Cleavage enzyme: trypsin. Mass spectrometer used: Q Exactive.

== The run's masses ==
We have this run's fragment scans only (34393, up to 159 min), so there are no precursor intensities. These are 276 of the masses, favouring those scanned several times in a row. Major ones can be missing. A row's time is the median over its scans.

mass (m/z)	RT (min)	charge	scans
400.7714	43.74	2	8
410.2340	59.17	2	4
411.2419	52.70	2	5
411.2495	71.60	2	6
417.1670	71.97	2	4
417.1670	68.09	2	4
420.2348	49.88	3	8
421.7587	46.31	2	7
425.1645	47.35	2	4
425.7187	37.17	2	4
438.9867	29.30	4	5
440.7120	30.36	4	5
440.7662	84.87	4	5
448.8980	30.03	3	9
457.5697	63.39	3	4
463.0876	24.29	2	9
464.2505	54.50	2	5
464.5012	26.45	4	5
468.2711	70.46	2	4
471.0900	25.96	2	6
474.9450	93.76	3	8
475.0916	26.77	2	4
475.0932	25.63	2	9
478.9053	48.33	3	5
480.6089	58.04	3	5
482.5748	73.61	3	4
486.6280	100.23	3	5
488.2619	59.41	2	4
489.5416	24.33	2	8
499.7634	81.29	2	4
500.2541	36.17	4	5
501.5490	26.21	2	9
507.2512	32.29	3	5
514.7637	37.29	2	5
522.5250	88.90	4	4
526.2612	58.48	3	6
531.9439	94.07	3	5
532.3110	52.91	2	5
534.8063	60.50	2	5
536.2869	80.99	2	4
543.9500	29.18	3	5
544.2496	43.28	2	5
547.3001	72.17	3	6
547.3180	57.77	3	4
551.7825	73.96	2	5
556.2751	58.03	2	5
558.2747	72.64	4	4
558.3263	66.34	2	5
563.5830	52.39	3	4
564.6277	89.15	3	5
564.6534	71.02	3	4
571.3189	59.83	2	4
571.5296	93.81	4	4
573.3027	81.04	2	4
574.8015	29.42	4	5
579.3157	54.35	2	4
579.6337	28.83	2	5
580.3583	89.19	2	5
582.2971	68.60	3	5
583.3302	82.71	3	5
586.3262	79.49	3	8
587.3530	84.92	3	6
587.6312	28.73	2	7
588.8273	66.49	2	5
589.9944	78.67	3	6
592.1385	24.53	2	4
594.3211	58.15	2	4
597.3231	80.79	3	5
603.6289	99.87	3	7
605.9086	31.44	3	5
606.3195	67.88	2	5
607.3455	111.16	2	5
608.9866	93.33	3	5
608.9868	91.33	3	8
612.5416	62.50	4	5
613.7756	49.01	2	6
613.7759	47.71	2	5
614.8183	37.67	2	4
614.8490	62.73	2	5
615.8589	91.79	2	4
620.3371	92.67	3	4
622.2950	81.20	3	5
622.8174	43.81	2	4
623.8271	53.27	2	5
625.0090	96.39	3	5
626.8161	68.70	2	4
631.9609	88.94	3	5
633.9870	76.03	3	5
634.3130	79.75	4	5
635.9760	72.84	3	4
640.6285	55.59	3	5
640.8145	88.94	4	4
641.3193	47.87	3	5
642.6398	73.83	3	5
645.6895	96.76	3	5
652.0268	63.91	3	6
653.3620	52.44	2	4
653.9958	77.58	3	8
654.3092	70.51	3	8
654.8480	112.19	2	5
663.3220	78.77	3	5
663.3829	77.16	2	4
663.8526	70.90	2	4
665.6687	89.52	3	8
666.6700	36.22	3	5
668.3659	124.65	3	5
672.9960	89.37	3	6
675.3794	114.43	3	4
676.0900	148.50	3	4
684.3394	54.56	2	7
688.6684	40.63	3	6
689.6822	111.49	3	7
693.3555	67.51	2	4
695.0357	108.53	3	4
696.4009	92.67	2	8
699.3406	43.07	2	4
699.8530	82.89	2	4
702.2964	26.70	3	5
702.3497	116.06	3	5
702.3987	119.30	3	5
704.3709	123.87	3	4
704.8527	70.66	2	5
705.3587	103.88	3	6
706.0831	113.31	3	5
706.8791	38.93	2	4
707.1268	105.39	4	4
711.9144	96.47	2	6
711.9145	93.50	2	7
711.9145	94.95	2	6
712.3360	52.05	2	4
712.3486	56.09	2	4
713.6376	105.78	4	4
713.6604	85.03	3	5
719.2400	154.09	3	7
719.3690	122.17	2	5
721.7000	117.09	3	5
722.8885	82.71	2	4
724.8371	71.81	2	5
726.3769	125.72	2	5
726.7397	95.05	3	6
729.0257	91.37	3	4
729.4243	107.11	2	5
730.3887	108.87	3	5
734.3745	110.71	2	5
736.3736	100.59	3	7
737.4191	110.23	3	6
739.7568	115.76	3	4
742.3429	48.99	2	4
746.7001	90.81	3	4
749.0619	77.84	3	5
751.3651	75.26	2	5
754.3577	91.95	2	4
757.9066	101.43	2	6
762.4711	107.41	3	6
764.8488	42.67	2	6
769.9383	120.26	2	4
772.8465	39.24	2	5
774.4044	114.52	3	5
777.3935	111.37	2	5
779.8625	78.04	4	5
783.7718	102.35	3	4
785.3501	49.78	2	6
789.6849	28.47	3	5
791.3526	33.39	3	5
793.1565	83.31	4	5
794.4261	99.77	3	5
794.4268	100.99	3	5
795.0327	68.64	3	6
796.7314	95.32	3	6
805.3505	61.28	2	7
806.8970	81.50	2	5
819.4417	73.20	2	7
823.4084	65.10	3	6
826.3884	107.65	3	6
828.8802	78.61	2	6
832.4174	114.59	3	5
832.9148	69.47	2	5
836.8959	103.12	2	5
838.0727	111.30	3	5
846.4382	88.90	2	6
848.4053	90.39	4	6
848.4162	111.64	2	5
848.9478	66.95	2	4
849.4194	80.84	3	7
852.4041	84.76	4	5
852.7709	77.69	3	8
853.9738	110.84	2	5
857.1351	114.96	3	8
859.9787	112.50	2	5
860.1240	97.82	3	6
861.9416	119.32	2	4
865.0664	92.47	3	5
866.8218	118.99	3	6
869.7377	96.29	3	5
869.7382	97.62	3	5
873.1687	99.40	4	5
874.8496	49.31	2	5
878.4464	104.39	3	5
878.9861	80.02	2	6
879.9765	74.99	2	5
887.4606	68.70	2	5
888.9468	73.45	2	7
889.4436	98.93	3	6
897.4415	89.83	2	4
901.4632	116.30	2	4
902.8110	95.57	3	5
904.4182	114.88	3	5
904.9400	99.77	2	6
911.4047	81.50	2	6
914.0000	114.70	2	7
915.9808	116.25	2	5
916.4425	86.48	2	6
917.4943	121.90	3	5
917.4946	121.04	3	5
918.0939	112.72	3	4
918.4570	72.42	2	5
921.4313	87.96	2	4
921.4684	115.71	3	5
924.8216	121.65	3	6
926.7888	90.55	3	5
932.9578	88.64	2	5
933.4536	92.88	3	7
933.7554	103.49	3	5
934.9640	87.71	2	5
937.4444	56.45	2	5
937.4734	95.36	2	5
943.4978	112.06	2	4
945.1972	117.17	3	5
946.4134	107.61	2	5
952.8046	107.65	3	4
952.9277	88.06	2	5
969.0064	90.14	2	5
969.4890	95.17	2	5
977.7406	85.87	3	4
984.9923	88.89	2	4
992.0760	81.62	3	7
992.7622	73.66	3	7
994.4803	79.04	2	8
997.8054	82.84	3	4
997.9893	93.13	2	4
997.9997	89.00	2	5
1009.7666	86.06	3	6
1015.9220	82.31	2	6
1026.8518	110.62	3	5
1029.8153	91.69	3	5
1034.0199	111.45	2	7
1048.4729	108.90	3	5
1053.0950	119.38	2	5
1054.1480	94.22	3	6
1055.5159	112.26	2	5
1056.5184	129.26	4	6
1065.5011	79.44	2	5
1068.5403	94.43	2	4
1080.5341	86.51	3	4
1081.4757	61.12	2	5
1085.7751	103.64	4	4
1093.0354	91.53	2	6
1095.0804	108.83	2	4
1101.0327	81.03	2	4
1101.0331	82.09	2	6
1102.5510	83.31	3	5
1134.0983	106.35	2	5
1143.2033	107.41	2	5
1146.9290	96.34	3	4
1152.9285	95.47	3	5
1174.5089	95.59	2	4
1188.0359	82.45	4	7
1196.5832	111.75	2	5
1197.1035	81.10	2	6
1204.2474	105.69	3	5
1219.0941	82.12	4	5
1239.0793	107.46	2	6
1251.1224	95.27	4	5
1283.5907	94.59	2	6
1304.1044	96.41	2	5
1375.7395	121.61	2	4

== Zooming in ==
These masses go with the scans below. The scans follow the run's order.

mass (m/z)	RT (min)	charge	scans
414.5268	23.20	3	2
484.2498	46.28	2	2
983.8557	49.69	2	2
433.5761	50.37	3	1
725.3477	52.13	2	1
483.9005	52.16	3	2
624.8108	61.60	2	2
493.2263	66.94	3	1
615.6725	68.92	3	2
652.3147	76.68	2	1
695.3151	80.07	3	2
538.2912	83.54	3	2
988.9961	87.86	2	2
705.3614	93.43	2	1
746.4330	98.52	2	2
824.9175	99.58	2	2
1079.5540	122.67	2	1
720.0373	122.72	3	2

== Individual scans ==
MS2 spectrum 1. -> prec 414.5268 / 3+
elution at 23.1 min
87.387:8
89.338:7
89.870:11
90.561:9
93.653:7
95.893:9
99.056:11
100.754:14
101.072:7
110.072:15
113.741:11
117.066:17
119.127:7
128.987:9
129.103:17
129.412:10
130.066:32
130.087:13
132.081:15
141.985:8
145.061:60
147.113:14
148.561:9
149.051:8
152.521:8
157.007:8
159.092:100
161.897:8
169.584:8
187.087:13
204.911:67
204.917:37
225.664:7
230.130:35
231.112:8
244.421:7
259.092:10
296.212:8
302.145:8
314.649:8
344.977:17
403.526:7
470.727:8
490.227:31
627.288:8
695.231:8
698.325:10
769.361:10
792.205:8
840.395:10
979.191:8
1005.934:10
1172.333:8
Match: SGAWAAAHNNDK - 0.99
Peak assignments: {"159.092": "imm(W)", "145.061": "b2", "490.227": "y4", "129.103": "y1-H2O", "117.066": "a2", "110.072": "imm(H)", "147.113": "y1", "130.087": "y1-NH3", "698.325": "y6", "769.361": "y7", "840.395": "y8", "627.288": "y5"}

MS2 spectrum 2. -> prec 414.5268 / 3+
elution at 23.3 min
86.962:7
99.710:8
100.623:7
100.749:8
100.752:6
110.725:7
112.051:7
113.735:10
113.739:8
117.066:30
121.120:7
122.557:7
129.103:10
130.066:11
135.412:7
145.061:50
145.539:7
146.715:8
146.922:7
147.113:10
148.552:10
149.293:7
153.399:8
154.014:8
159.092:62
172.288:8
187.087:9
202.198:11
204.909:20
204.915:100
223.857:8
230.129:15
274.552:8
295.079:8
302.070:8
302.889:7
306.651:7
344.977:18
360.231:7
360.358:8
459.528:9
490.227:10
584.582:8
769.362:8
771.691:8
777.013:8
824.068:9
The same precursor as scan 1 and at about the same time. Shared peaks include that scan's b2, y1, y4 and y7.
Match: SGAWAAAHNNDK - 0.90
Peak assignments: {"159.092": "imm(W)", "145.061": "b2", "117.066": "a2", "129.103": "y1-H2O", "490.227": "y4", "147.113": "y1", "769.362": "y7"}

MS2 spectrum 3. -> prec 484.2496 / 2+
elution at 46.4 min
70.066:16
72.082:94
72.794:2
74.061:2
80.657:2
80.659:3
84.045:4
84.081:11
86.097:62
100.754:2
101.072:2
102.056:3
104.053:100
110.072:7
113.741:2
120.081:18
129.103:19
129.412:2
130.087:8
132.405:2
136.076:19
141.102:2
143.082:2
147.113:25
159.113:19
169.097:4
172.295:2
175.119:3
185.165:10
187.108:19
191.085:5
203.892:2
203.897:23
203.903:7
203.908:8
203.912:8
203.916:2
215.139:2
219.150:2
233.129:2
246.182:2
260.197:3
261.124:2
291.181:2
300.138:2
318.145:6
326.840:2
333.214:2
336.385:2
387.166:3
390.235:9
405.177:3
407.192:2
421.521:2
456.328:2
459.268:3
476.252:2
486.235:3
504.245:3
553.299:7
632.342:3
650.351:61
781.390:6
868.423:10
Match: VSMPYGSVK - 0.99
Peak assignments: {"104.053": "imm(M)", "72.082": "imm(V)", "650.351": "y6", "147.113": "y1", "159.113": "a2", "136.076": "imm(Y)", "187.108": "b2", "129.103": "y1-H2O", "70.066": "imm(P)", "84.081": "imm(K-NH3)", "868.423": "y8", "390.235": "y4", "130.087": "y1-NH3", "553.299": "y5", "781.390": "y7", "318.145": "b3", "169.097": "b2-H2O", "405.177": "internal PYGS", "632.342": "y6-H2O", "504.245": "internal PYGSV", "300.138": "b3-H2O", "333.214": "y3", "233.129": "internal PY-CO", "246.182": "y2", "261.124": "internal PY", "407.192": "internal YGSV"}

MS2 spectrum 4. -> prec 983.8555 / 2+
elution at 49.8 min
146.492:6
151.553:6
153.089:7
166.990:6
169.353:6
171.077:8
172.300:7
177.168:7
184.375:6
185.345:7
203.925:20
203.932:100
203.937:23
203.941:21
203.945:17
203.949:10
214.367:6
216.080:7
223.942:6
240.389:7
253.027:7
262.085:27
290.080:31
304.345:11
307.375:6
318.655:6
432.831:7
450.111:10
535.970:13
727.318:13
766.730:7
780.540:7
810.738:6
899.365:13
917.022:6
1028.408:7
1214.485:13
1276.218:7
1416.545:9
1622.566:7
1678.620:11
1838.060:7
Match: C(+57.02)EC(+57.02)TSDWEGDYC(+57.02)QTR - 0.99
Peak assignments: {"290.080": "b2", "262.085": "a2", "727.318": "y5", "1214.485": "y9", "899.365": "y7", "450.111": "b3", "1416.545": "y11", "1028.408": "y8"}

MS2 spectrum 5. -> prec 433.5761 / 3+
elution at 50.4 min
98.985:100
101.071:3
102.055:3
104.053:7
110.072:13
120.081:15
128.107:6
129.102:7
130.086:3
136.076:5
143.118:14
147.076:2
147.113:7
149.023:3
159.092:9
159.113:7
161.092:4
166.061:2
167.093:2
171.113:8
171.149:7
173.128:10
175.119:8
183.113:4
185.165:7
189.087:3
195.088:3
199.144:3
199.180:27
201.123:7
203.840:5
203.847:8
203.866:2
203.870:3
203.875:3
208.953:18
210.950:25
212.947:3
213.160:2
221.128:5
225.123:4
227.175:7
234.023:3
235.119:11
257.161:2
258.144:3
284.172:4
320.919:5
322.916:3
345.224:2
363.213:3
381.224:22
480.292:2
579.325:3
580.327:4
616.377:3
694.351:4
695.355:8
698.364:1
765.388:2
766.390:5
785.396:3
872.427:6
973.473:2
Match: LLVTSSSMVPHK - 0.99
Peak assignments: {"199.180": "a2", "381.224": "y3", "110.072": "imm(H)", "227.175": "b2", "104.053": "imm(M)", "147.113": "y1", "129.102": "y1-H2O", "872.427": "y8", "284.172": "y2", "363.213": "y3-H2O", "130.086": "y1-NH3", "785.396": "y7", "973.473": "y9", "480.292": "y4", "698.364": "y6"}

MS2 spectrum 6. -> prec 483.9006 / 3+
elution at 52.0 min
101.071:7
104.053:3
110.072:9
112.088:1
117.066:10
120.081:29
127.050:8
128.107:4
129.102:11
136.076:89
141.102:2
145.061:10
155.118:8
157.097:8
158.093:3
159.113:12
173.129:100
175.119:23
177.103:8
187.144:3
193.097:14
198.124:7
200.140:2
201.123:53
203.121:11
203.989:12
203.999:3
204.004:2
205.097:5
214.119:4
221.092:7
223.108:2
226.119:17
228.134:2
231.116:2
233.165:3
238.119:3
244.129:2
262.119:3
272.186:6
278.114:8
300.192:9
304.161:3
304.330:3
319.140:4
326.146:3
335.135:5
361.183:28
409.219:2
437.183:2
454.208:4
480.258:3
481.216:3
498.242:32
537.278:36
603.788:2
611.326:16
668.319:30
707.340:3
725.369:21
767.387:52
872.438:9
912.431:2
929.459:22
Match: GSVGGYGFNLHGER - 0.99
Peak assignments: {"136.076": "imm(Y)", "498.242": "y4", "120.081": "imm(F)", "361.183": "y3", "175.119": "y1", "929.459": "y8", "725.369": "y6", "226.119": "b3-H2O", "611.326": "y5", "193.097": "internal GY-CO", "129.102": "internal VG-CO", "145.061": "b2", "117.066": "a2", "110.072": "imm(H)", "872.438": "y7", "278.114": "internal GGY", "177.103": "internal GF-CO", "157.097": "internal VG", "127.050": "b2-H2O", "221.092": "internal GY", "335.135": "internal GGYG", "205.097": "internal GF", "214.119": "internal VGG", "319.140": "internal GFN", "262.119": "internal FN", "158.093": "y1-NH3", "304.161": "y2", "481.216": "y4-NH3", "912.431": "y8-NH3", "200.140": "internal NL-CO", "228.134": "internal NL", "244.129": "b3", "603.788": "y11++", "112.088": "imm(R-NH3)"}

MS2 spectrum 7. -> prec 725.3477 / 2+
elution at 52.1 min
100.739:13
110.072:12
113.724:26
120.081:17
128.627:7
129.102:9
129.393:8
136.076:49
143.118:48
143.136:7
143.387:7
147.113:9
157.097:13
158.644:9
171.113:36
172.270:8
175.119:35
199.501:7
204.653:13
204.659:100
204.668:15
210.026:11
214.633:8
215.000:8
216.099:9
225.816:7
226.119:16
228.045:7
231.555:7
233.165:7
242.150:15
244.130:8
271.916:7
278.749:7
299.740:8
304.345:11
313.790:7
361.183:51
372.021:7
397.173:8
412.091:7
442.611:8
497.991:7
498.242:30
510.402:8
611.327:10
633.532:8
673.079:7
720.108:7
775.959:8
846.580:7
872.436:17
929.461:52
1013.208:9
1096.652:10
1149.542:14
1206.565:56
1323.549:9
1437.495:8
The same neutral mass as scan 6, in a different charge state and at about the same time. The peaks in common include that scan's b3, y1, y3, y4, y5, y7 and y8.
Match: GSVGGYGFNLHGER - 0.99
Peak assignments: {"1206.565": "y11", "929.461": "y8", "361.183": "y3", "136.076": "imm(Y)", "175.119": "y1", "498.242": "y4", "872.436": "y7", "120.081": "imm(F)", "226.119": "b3-H2O", "1149.542": "y10", "110.072": "imm(H)", "611.327": "y5", "244.130": "b3"}

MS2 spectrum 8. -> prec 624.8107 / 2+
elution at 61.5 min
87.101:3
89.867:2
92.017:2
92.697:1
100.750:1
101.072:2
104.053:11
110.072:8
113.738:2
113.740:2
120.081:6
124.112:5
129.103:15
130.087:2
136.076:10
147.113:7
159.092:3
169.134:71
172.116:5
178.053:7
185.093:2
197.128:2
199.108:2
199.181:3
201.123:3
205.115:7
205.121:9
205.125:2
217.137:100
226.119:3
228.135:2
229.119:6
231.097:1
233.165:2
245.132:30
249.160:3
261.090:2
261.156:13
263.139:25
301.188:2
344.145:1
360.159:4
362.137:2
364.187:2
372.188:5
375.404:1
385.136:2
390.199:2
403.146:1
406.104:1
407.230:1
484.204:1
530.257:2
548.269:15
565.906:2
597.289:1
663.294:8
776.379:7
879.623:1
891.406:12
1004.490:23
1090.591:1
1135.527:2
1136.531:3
Match: IMLDLDGTENK - 0.99
Peak assignments: {"217.137": "a2", "245.132": "b2", "1004.490": "y9", "548.269": "y5", "129.103": "y1-H2O", "261.156": "y2", "891.406": "y8", "104.053": "imm(M)", "663.294": "y6", "776.379": "y7", "147.113": "y1", "229.119": "internal LD", "372.188": "y3-H2O", "360.159": "internal MLD", "201.123": "internal LD-CO", "1136.531": "y10 isotope", "1135.527": "y10", "130.087": "y1-NH3", "530.257": "y5-H2O", "390.199": "y3", "231.097": "internal TE", "403.146": "internal DGTE", "344.145": "internal DLD"}

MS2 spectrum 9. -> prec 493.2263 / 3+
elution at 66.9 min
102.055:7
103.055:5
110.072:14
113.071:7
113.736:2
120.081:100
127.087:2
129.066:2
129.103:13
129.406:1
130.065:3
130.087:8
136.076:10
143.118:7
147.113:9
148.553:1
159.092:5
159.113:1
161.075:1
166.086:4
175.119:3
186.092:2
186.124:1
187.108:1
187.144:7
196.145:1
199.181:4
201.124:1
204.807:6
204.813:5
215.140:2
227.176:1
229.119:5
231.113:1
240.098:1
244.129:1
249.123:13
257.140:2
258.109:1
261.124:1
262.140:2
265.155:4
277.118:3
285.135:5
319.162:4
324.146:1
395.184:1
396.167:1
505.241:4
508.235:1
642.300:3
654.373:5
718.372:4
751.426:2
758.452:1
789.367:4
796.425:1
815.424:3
Match: FEQFHFHWGDK - 0.99
Peak assignments: {"120.081": "imm(F)", "110.072": "imm(H)", "129.103": "y1-H2O", "249.123": "a2", "147.113": "y1", "130.087": "y1-NH3", "102.055": "imm(E)", "285.135": "internal FH", "159.092": "imm(W)", "319.162": "y3", "505.241": "y4", "789.367": "y6", "642.300": "y5", "277.118": "b2", "257.140": "internal FH-CO", "262.140": "y2", "240.098": "internal EQ-H2O", "324.146": "internal HW", "244.129": "y2-H2O", "258.109": "internal EQ", "395.184": "y6++"}

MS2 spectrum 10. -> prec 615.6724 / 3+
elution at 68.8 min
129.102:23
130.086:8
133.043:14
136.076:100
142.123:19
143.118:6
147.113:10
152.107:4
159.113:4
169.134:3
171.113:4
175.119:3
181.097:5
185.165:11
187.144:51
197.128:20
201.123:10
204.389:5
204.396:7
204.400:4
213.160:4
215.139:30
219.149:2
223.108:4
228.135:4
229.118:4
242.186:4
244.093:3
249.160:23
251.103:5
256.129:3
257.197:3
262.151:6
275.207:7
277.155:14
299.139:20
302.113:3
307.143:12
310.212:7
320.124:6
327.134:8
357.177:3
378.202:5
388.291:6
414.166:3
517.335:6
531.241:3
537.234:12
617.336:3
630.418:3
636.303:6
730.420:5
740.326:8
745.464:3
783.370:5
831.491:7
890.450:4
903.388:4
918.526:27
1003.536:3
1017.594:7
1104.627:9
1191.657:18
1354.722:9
Match: ITLYYSSVSSNLELKK - 0.99
Peak assignments: {"136.076": "imm(Y)", "187.144": "a2", "215.139": "b2", "918.526": "y8", "129.102": "y1-H2O", "249.160": "internal LY-CO", "299.139": "internal YY-CO", "197.128": "b2-H2O", "1191.657": "y11", "277.155": "internal LY", "147.113": "y1", "1104.627": "y10", "1354.722": "y12", "327.134": "internal YY", "130.086": "y1-NH3", "310.212": "b3-H2O", "275.207": "y2", "831.491": "y7", "1017.594": "y9", "517.335": "y4", "388.291": "y3", "251.103": "internal YS", "378.202": "internal TLY", "228.135": "internal NL", "242.186": "internal LK", "223.108": "internal YS-CO", "414.166": "internal YYS", "630.418": "y5", "257.197": "y2-H2O", "357.177": "internal NLE"}

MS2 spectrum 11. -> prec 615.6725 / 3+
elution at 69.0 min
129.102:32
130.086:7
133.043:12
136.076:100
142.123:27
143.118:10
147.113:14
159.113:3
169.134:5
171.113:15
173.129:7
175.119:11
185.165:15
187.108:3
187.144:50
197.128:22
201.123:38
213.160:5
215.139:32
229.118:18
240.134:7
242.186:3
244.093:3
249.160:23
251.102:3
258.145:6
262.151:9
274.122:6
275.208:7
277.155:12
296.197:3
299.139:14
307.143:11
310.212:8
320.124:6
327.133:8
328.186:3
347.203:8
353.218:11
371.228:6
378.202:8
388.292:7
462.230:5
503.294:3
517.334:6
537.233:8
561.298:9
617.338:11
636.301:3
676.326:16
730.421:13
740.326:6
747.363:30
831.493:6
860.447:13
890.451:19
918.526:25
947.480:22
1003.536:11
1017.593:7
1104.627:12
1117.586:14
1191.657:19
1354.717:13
Same precursor as scan 10 and at about the same time. The peaks in common include that scan's y3, y4, y7, y8, y9, y10, y11 and y12.
Match: ITLYYSSVSSNLELKK - 0.99
Peak assignments: {"136.076": "imm(Y)", "187.144": "a2", "215.139": "b2", "129.102": "y1-H2O", "918.526": "y8", "197.128": "b2-H2O", "1191.657": "y11", "147.113": "y1", "1354.717": "y12", "1104.627": "y10", "353.218": "internal ELK-H2O", "378.202": "internal TLY", "310.212": "b3-H2O", "1017.593": "y9", "388.292": "y3", "130.086": "y1-NH3", "275.208": "y2", "831.493": "y7", "517.334": "y4", "371.228": "internal ELK"}

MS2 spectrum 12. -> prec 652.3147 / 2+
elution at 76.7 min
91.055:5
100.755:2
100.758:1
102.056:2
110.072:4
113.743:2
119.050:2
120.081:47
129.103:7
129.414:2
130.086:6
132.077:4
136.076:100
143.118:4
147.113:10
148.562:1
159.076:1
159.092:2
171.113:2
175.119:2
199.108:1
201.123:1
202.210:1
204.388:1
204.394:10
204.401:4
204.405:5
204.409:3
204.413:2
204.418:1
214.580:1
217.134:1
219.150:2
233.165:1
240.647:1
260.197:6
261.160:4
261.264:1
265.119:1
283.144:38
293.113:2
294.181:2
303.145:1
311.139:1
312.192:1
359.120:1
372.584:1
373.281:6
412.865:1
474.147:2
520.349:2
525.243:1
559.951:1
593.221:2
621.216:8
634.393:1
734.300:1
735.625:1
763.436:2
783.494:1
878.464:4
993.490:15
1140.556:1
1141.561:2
Match: YFDDENFILK - 0.99
Peak assignments: {"136.076": "imm(Y)", "120.081": "imm(F)", "283.144": "a2", "993.490": "y8", "147.113": "y1", "129.103": "y1-H2O", "260.197": "y2", "373.281": "y3", "130.086": "y1-NH3", "261.160": "internal FI", "878.464": "y7", "102.056": "imm(E)", "474.147": "internal DDEN", "763.436": "y6", "520.349": "y4", "634.393": "y5", "311.139": "b2", "359.120": "internal DEN", "1140.556": "y9", "233.165": "internal FI-CO"}

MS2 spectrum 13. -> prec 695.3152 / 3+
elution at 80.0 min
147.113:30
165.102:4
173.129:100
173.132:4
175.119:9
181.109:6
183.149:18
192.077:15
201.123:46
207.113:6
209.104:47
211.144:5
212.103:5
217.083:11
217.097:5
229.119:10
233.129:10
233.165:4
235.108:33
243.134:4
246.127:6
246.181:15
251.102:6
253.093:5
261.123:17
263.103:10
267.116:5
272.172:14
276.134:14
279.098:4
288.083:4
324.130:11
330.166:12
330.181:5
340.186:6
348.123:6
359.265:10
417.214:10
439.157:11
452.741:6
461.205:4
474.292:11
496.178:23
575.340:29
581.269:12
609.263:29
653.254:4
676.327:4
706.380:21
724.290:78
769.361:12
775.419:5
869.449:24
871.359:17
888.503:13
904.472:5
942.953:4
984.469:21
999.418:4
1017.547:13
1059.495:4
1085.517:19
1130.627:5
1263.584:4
Match: AHDDGIDFQTDYMTDLVK - 0.99
Peak assignments: {"724.290": "b7", "209.104": "b2", "201.123": "internal ID-CO", "235.108": "internal DF-CO", "147.113": "y1", "609.263": "b6", "575.340": "y5", "869.449": "y7", "496.178": "b5", "706.380": "y6", "984.469": "y8", "1085.517": "y9", "871.359": "b8", "246.181": "y2", "276.134": "internal FQ", "581.269": "a6", "330.166": "internal TDL", "217.083": "internal TD", "474.292": "y4", "439.157": "b4", "324.130": "b3", "229.119": "internal ID", "263.103": "internal DF", "359.265": "y3", "251.102": "internal DY-CO", "348.123": "internal MTD", "181.109": "a2", "253.093": "internal HD", "999.418": "b9", "461.205": "internal MTDL", "288.083": "internal DDG", "279.098": "internal DY"}

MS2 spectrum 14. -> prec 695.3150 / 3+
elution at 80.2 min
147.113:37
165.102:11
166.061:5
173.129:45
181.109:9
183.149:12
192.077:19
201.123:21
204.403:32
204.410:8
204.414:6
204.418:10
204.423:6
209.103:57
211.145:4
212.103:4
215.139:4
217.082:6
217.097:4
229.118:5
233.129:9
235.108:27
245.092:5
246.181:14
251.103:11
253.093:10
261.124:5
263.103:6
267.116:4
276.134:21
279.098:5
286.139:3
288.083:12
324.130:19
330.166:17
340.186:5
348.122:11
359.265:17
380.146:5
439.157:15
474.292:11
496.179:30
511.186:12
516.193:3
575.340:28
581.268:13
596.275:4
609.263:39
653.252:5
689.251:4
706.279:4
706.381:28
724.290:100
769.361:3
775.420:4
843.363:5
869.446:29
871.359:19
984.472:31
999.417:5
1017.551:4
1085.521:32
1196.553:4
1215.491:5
The same precursor as scan 13 and at about the same time. The peaks in common include scan 13's y2, y3, y4, y5, y6, y7, y8 and y9.
Match: AHDDGIDFQTDYMTDLVK - 0.99
Peak assignments: {"724.290": "b7", "209.103": "b2", "609.263": "b6", "147.113": "y1", "1085.521": "y9", "984.472": "y8", "496.179": "b5", "869.446": "y7", "706.381": "y6", "575.340": "y5", "235.108": "internal DF-CO", "276.134": "internal FQ", "201.123": "internal ID-CO", "324.130": "b3", "871.359": "b8", "330.166": "internal TDL", "359.265": "y3", "439.157": "b4", "246.181": "y2", "581.268": "a6", "288.083": "internal DDG", "511.186": "internal TDYM", "251.103": "internal DY-CO", "474.292": "y4", "348.122": "internal MTD", "253.093": "internal HD", "181.109": "a2", "217.082": "internal TD", "263.103": "internal DF", "380.146": "internal TDY", "1215.491": "b11", "279.098": "internal DY", "999.417": "b9", "843.363": "a8", "229.118": "internal ID", "706.279": "b7-H2O", "1196.553": "y10-NH3", "286.139": "internal DGI"}

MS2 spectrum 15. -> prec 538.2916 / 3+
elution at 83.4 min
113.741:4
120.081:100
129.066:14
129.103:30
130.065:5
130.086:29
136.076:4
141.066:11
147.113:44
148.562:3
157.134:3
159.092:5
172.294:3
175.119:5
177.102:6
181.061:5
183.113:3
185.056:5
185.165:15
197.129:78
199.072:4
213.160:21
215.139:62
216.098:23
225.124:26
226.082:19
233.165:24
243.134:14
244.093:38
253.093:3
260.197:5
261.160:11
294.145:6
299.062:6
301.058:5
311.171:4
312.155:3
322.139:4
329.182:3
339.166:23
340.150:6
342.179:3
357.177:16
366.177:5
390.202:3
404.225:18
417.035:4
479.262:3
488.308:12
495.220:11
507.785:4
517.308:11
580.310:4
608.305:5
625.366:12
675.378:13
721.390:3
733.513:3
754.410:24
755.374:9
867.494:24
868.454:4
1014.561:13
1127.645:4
Match: ELNELFLEHDLLK - 0.99
Peak assignments: {"120.081": "imm(F)", "215.139": "a2", "147.113": "y1", "244.093": "internal NE", "129.103": "y1-H2O", "130.086": "y1-NH3", "225.124": "b2-H2O", "867.494": "y7", "754.410": "y6", "233.165": "internal LF-CO", "339.166": "b3-H2O", "216.098": "internal NE-CO", "226.082": "internal NE-H2O", "357.177": "b3", "243.134": "b2", "1014.561": "y8", "625.366": "y5", "488.308": "y4", "261.160": "internal LF", "495.220": "internal LEHD", "340.150": "b3-NH3", "260.197": "y2", "366.177": "internal HDL", "1127.645": "y9", "507.785": "y8++", "479.262": "internal HDLL", "329.182": "a3", "390.202": "internal ELF", "253.093": "internal HD"}

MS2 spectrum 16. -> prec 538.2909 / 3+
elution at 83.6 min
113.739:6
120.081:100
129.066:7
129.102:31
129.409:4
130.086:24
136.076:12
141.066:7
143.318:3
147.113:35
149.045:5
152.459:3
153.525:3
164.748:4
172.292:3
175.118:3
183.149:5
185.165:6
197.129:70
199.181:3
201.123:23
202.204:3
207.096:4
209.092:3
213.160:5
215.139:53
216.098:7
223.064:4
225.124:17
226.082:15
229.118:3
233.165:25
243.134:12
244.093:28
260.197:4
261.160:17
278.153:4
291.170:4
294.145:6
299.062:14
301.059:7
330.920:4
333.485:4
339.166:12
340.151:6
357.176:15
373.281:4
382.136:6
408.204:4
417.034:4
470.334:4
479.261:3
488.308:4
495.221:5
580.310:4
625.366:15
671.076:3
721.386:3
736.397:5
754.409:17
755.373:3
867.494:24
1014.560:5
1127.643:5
Same precursor as scan 15 and at about the same time. Shared peaks include that scan's y1, y2, y4, y5, y6, y7, y8 and y9.
Match: ELNELFLEHDLLK - 0.99
Peak assignments: {"120.081": "imm(F)", "215.139": "a2", "147.113": "y1", "129.102": "y1-H2O", "244.093": "internal NE", "233.165": "internal LF-CO", "867.494": "y7", "130.086": "y1-NH3", "201.123": "internal DL-CO", "225.124": "b2-H2O", "754.409": "y6", "261.160": "internal LF", "625.366": "y5", "226.082": "internal NE-H2O", "357.176": "b3", "339.166": "b3-H2O", "243.134": "b2", "216.098": "internal NE-CO", "340.151": "b3-NH3", "382.136": "internal EHD", "1014.560": "y8", "495.221": "internal LEHD", "1127.643": "y9", "736.397": "y6-H2O", "260.197": "y2", "373.281": "y3", "488.308": "y4", "479.261": "internal HDLL", "229.118": "internal DL"}

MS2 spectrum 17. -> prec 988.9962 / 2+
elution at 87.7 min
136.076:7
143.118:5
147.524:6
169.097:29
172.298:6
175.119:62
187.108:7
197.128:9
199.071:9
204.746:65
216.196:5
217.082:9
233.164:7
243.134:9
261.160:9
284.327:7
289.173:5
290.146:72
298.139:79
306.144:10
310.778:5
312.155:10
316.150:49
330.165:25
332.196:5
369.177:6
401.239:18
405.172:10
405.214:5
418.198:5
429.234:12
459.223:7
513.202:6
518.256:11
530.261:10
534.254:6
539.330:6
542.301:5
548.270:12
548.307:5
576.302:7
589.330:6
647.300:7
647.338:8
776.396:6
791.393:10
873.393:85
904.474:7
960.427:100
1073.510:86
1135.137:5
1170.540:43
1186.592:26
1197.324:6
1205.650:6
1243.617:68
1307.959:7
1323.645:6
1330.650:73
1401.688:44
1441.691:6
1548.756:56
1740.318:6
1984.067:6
Match: VSEIFASGILSPEELDDR - 0.99
Peak assignments: {"960.427": "y8", "1073.510": "y9", "873.393": "y7", "298.139": "b3-H2O", "1330.650": "y12", "290.146": "y2", "1243.617": "y11", "175.119": "y1", "1548.756": "y14", "316.150": "b3", "1401.688": "y13", "169.097": "b2-H2O", "1186.592": "y10", "330.165": "internal SEI", "401.239": "a4", "429.234": "b4", "518.256": "y4", "791.393": "b8", "312.155": "internal SEI-H2O", "306.144": "internal FAS", "405.172": "y3", "243.134": "internal EI", "217.082": "internal SE", "261.160": "internal IF", "199.071": "internal SE-H2O", "647.338": "b6", "576.302": "b5", "647.300": "y5", "187.108": "b2", "233.164": "internal IF-CO", "904.474": "b9", "548.307": "a5", "332.196": "internal IFA"}

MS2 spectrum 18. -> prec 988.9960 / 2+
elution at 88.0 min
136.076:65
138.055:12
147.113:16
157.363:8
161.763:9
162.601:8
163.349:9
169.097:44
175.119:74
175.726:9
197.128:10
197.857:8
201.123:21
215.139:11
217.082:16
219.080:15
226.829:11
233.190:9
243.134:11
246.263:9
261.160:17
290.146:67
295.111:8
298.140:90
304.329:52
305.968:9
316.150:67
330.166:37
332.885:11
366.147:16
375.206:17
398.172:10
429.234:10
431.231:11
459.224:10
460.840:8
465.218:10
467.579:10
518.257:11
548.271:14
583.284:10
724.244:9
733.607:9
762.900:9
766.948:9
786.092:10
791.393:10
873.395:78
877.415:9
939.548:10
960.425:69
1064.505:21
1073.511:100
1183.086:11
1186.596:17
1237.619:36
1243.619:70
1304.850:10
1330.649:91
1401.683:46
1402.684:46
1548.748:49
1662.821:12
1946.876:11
Same precursor as scan 17 and at about the same time. Shared peaks include that scan's y7, y8, y9, y10, y11, y12, y13 and y14.
Match: VSEIFASGILSPEELDDR - 0.99
Peak assignments: {"1073.511": "y9", "1330.649": "y12", "298.140": "b3-H2O", "873.395": "y7", "175.119": "y1", "1243.619": "y11", "960.425": "y8", "316.150": "b3", "290.146": "y2", "1548.748": "y14", "1402.684": "y13 isotope", "1401.683": "y13", "169.097": "b2-H2O", "330.166": "internal SEI", "201.123": "internal LS", "1186.596": "y10", "261.160": "internal IF", "217.082": "internal SE", "243.134": "internal EI", "215.139": "internal EI-CO", "518.257": "y4", "791.393": "b8", "429.234": "b4"}

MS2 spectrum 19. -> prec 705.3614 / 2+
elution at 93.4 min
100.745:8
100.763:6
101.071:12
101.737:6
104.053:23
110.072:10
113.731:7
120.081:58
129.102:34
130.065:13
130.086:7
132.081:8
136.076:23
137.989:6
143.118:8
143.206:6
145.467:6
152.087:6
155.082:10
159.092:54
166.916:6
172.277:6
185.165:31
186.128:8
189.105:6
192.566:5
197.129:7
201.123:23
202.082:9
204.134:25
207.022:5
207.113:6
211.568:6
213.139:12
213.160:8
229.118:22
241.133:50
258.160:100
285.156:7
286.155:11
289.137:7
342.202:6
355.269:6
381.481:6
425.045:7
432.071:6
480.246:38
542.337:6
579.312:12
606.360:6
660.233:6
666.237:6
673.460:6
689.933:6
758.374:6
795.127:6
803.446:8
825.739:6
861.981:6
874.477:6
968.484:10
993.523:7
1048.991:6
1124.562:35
Match: WVMSDLVVFEGK - 0.75
Peak assignments: {"258.160": "a2", "120.081": "imm(F)", "159.092": "imm(W)", "480.246": "y4", "1124.562": "y10", "129.102": "y1-H2O", "185.165": "internal LV-CO", "204.134": "y2", "104.053": "imm(M)", "201.123": "internal DL-CO", "229.118": "internal DL", "579.312": "y5", "286.155": "b2", "213.160": "internal LV", "130.086": "y1-NH3", "993.523": "y9"}

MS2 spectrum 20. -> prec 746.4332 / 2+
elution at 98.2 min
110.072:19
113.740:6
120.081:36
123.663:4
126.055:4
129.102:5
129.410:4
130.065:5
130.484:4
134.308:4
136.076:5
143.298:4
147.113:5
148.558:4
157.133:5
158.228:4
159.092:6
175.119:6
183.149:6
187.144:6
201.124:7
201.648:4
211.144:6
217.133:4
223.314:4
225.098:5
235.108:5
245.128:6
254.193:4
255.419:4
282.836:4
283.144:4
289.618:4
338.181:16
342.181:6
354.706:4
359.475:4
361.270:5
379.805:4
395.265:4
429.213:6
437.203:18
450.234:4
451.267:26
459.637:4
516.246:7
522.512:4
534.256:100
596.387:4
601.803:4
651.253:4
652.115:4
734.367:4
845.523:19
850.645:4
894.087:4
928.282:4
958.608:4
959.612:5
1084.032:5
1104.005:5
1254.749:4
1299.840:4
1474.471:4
Match: HSLIPVVVIPPFSS - 0.90
Peak assignments: {"534.256": "y5", "120.081": "imm(F)", "451.267": "b4", "845.523": "b8", "110.072": "imm(H)", "437.203": "y4", "338.181": "b3", "201.124": "internal SL", "516.246": "y5-H2O", "211.144": "internal IP", "245.128": "internal PF", "429.213": "internal PPFS", "342.181": "internal PPF", "183.149": "internal IP-CO", "959.612": "b9 isotope", "235.108": "internal FS", "225.098": "b2", "958.608": "b9", "217.133": "internal PF-CO", "395.265": "internal PVVV"}

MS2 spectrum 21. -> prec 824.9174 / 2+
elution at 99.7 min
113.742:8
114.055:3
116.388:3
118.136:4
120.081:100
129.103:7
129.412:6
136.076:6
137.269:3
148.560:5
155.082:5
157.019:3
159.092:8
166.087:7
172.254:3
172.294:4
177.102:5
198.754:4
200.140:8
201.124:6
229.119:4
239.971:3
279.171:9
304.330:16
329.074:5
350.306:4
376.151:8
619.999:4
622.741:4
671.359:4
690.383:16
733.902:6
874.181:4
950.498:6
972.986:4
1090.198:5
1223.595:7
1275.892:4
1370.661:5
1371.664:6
Match: no confident match

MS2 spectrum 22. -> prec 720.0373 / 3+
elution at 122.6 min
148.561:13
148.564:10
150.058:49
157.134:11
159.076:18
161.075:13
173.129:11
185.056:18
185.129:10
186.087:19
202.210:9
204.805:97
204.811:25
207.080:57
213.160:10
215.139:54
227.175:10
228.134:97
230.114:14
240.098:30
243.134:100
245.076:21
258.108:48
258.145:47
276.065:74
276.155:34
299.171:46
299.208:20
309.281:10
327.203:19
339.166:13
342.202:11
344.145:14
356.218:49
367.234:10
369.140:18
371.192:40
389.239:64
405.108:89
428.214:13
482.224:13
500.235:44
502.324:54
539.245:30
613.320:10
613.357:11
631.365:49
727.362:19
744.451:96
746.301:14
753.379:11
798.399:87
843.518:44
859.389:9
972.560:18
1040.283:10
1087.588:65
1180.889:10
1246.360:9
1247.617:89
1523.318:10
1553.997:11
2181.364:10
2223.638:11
Match: no peptide assigned

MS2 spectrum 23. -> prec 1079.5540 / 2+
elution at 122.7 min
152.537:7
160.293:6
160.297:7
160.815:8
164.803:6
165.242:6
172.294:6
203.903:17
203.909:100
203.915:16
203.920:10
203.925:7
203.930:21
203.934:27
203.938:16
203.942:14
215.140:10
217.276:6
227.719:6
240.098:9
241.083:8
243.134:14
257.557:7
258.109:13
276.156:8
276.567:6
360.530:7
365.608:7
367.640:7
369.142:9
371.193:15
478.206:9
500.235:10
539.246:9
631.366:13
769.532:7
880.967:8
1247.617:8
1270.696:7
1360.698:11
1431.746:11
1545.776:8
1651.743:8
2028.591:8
Match: no confident match

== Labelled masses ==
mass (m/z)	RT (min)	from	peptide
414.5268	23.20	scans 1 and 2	SGAWAAAHNNDK
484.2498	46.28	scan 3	VSMPYGSVK
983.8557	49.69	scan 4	C(+57.02)EC(+57.02)TSDWEGDYC(+57.02)QTR
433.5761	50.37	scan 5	LLVTSSSMVPHK
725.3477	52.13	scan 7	GSVGGYGFNLHGER
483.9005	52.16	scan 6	GSVGGYGFNLHGER
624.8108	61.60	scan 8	IMLDLDGTENK
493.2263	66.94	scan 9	FEQFHFHWGDK
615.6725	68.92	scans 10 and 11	ITLYYSSVSSNLELKK
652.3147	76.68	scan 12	YFDDENFILK
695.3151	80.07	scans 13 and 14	AHDDGIDFQTDYMTDLVK
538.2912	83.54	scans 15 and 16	ELNELFLEHDLLK
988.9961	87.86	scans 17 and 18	VSEIFASGILSPEELDDR
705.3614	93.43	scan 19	WVMSDLVVFEGK (uncertain)
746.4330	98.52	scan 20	HSLIPVVVIPPFSS
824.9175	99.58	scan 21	unlabelled
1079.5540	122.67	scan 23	unlabelled
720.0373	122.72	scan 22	unlabelled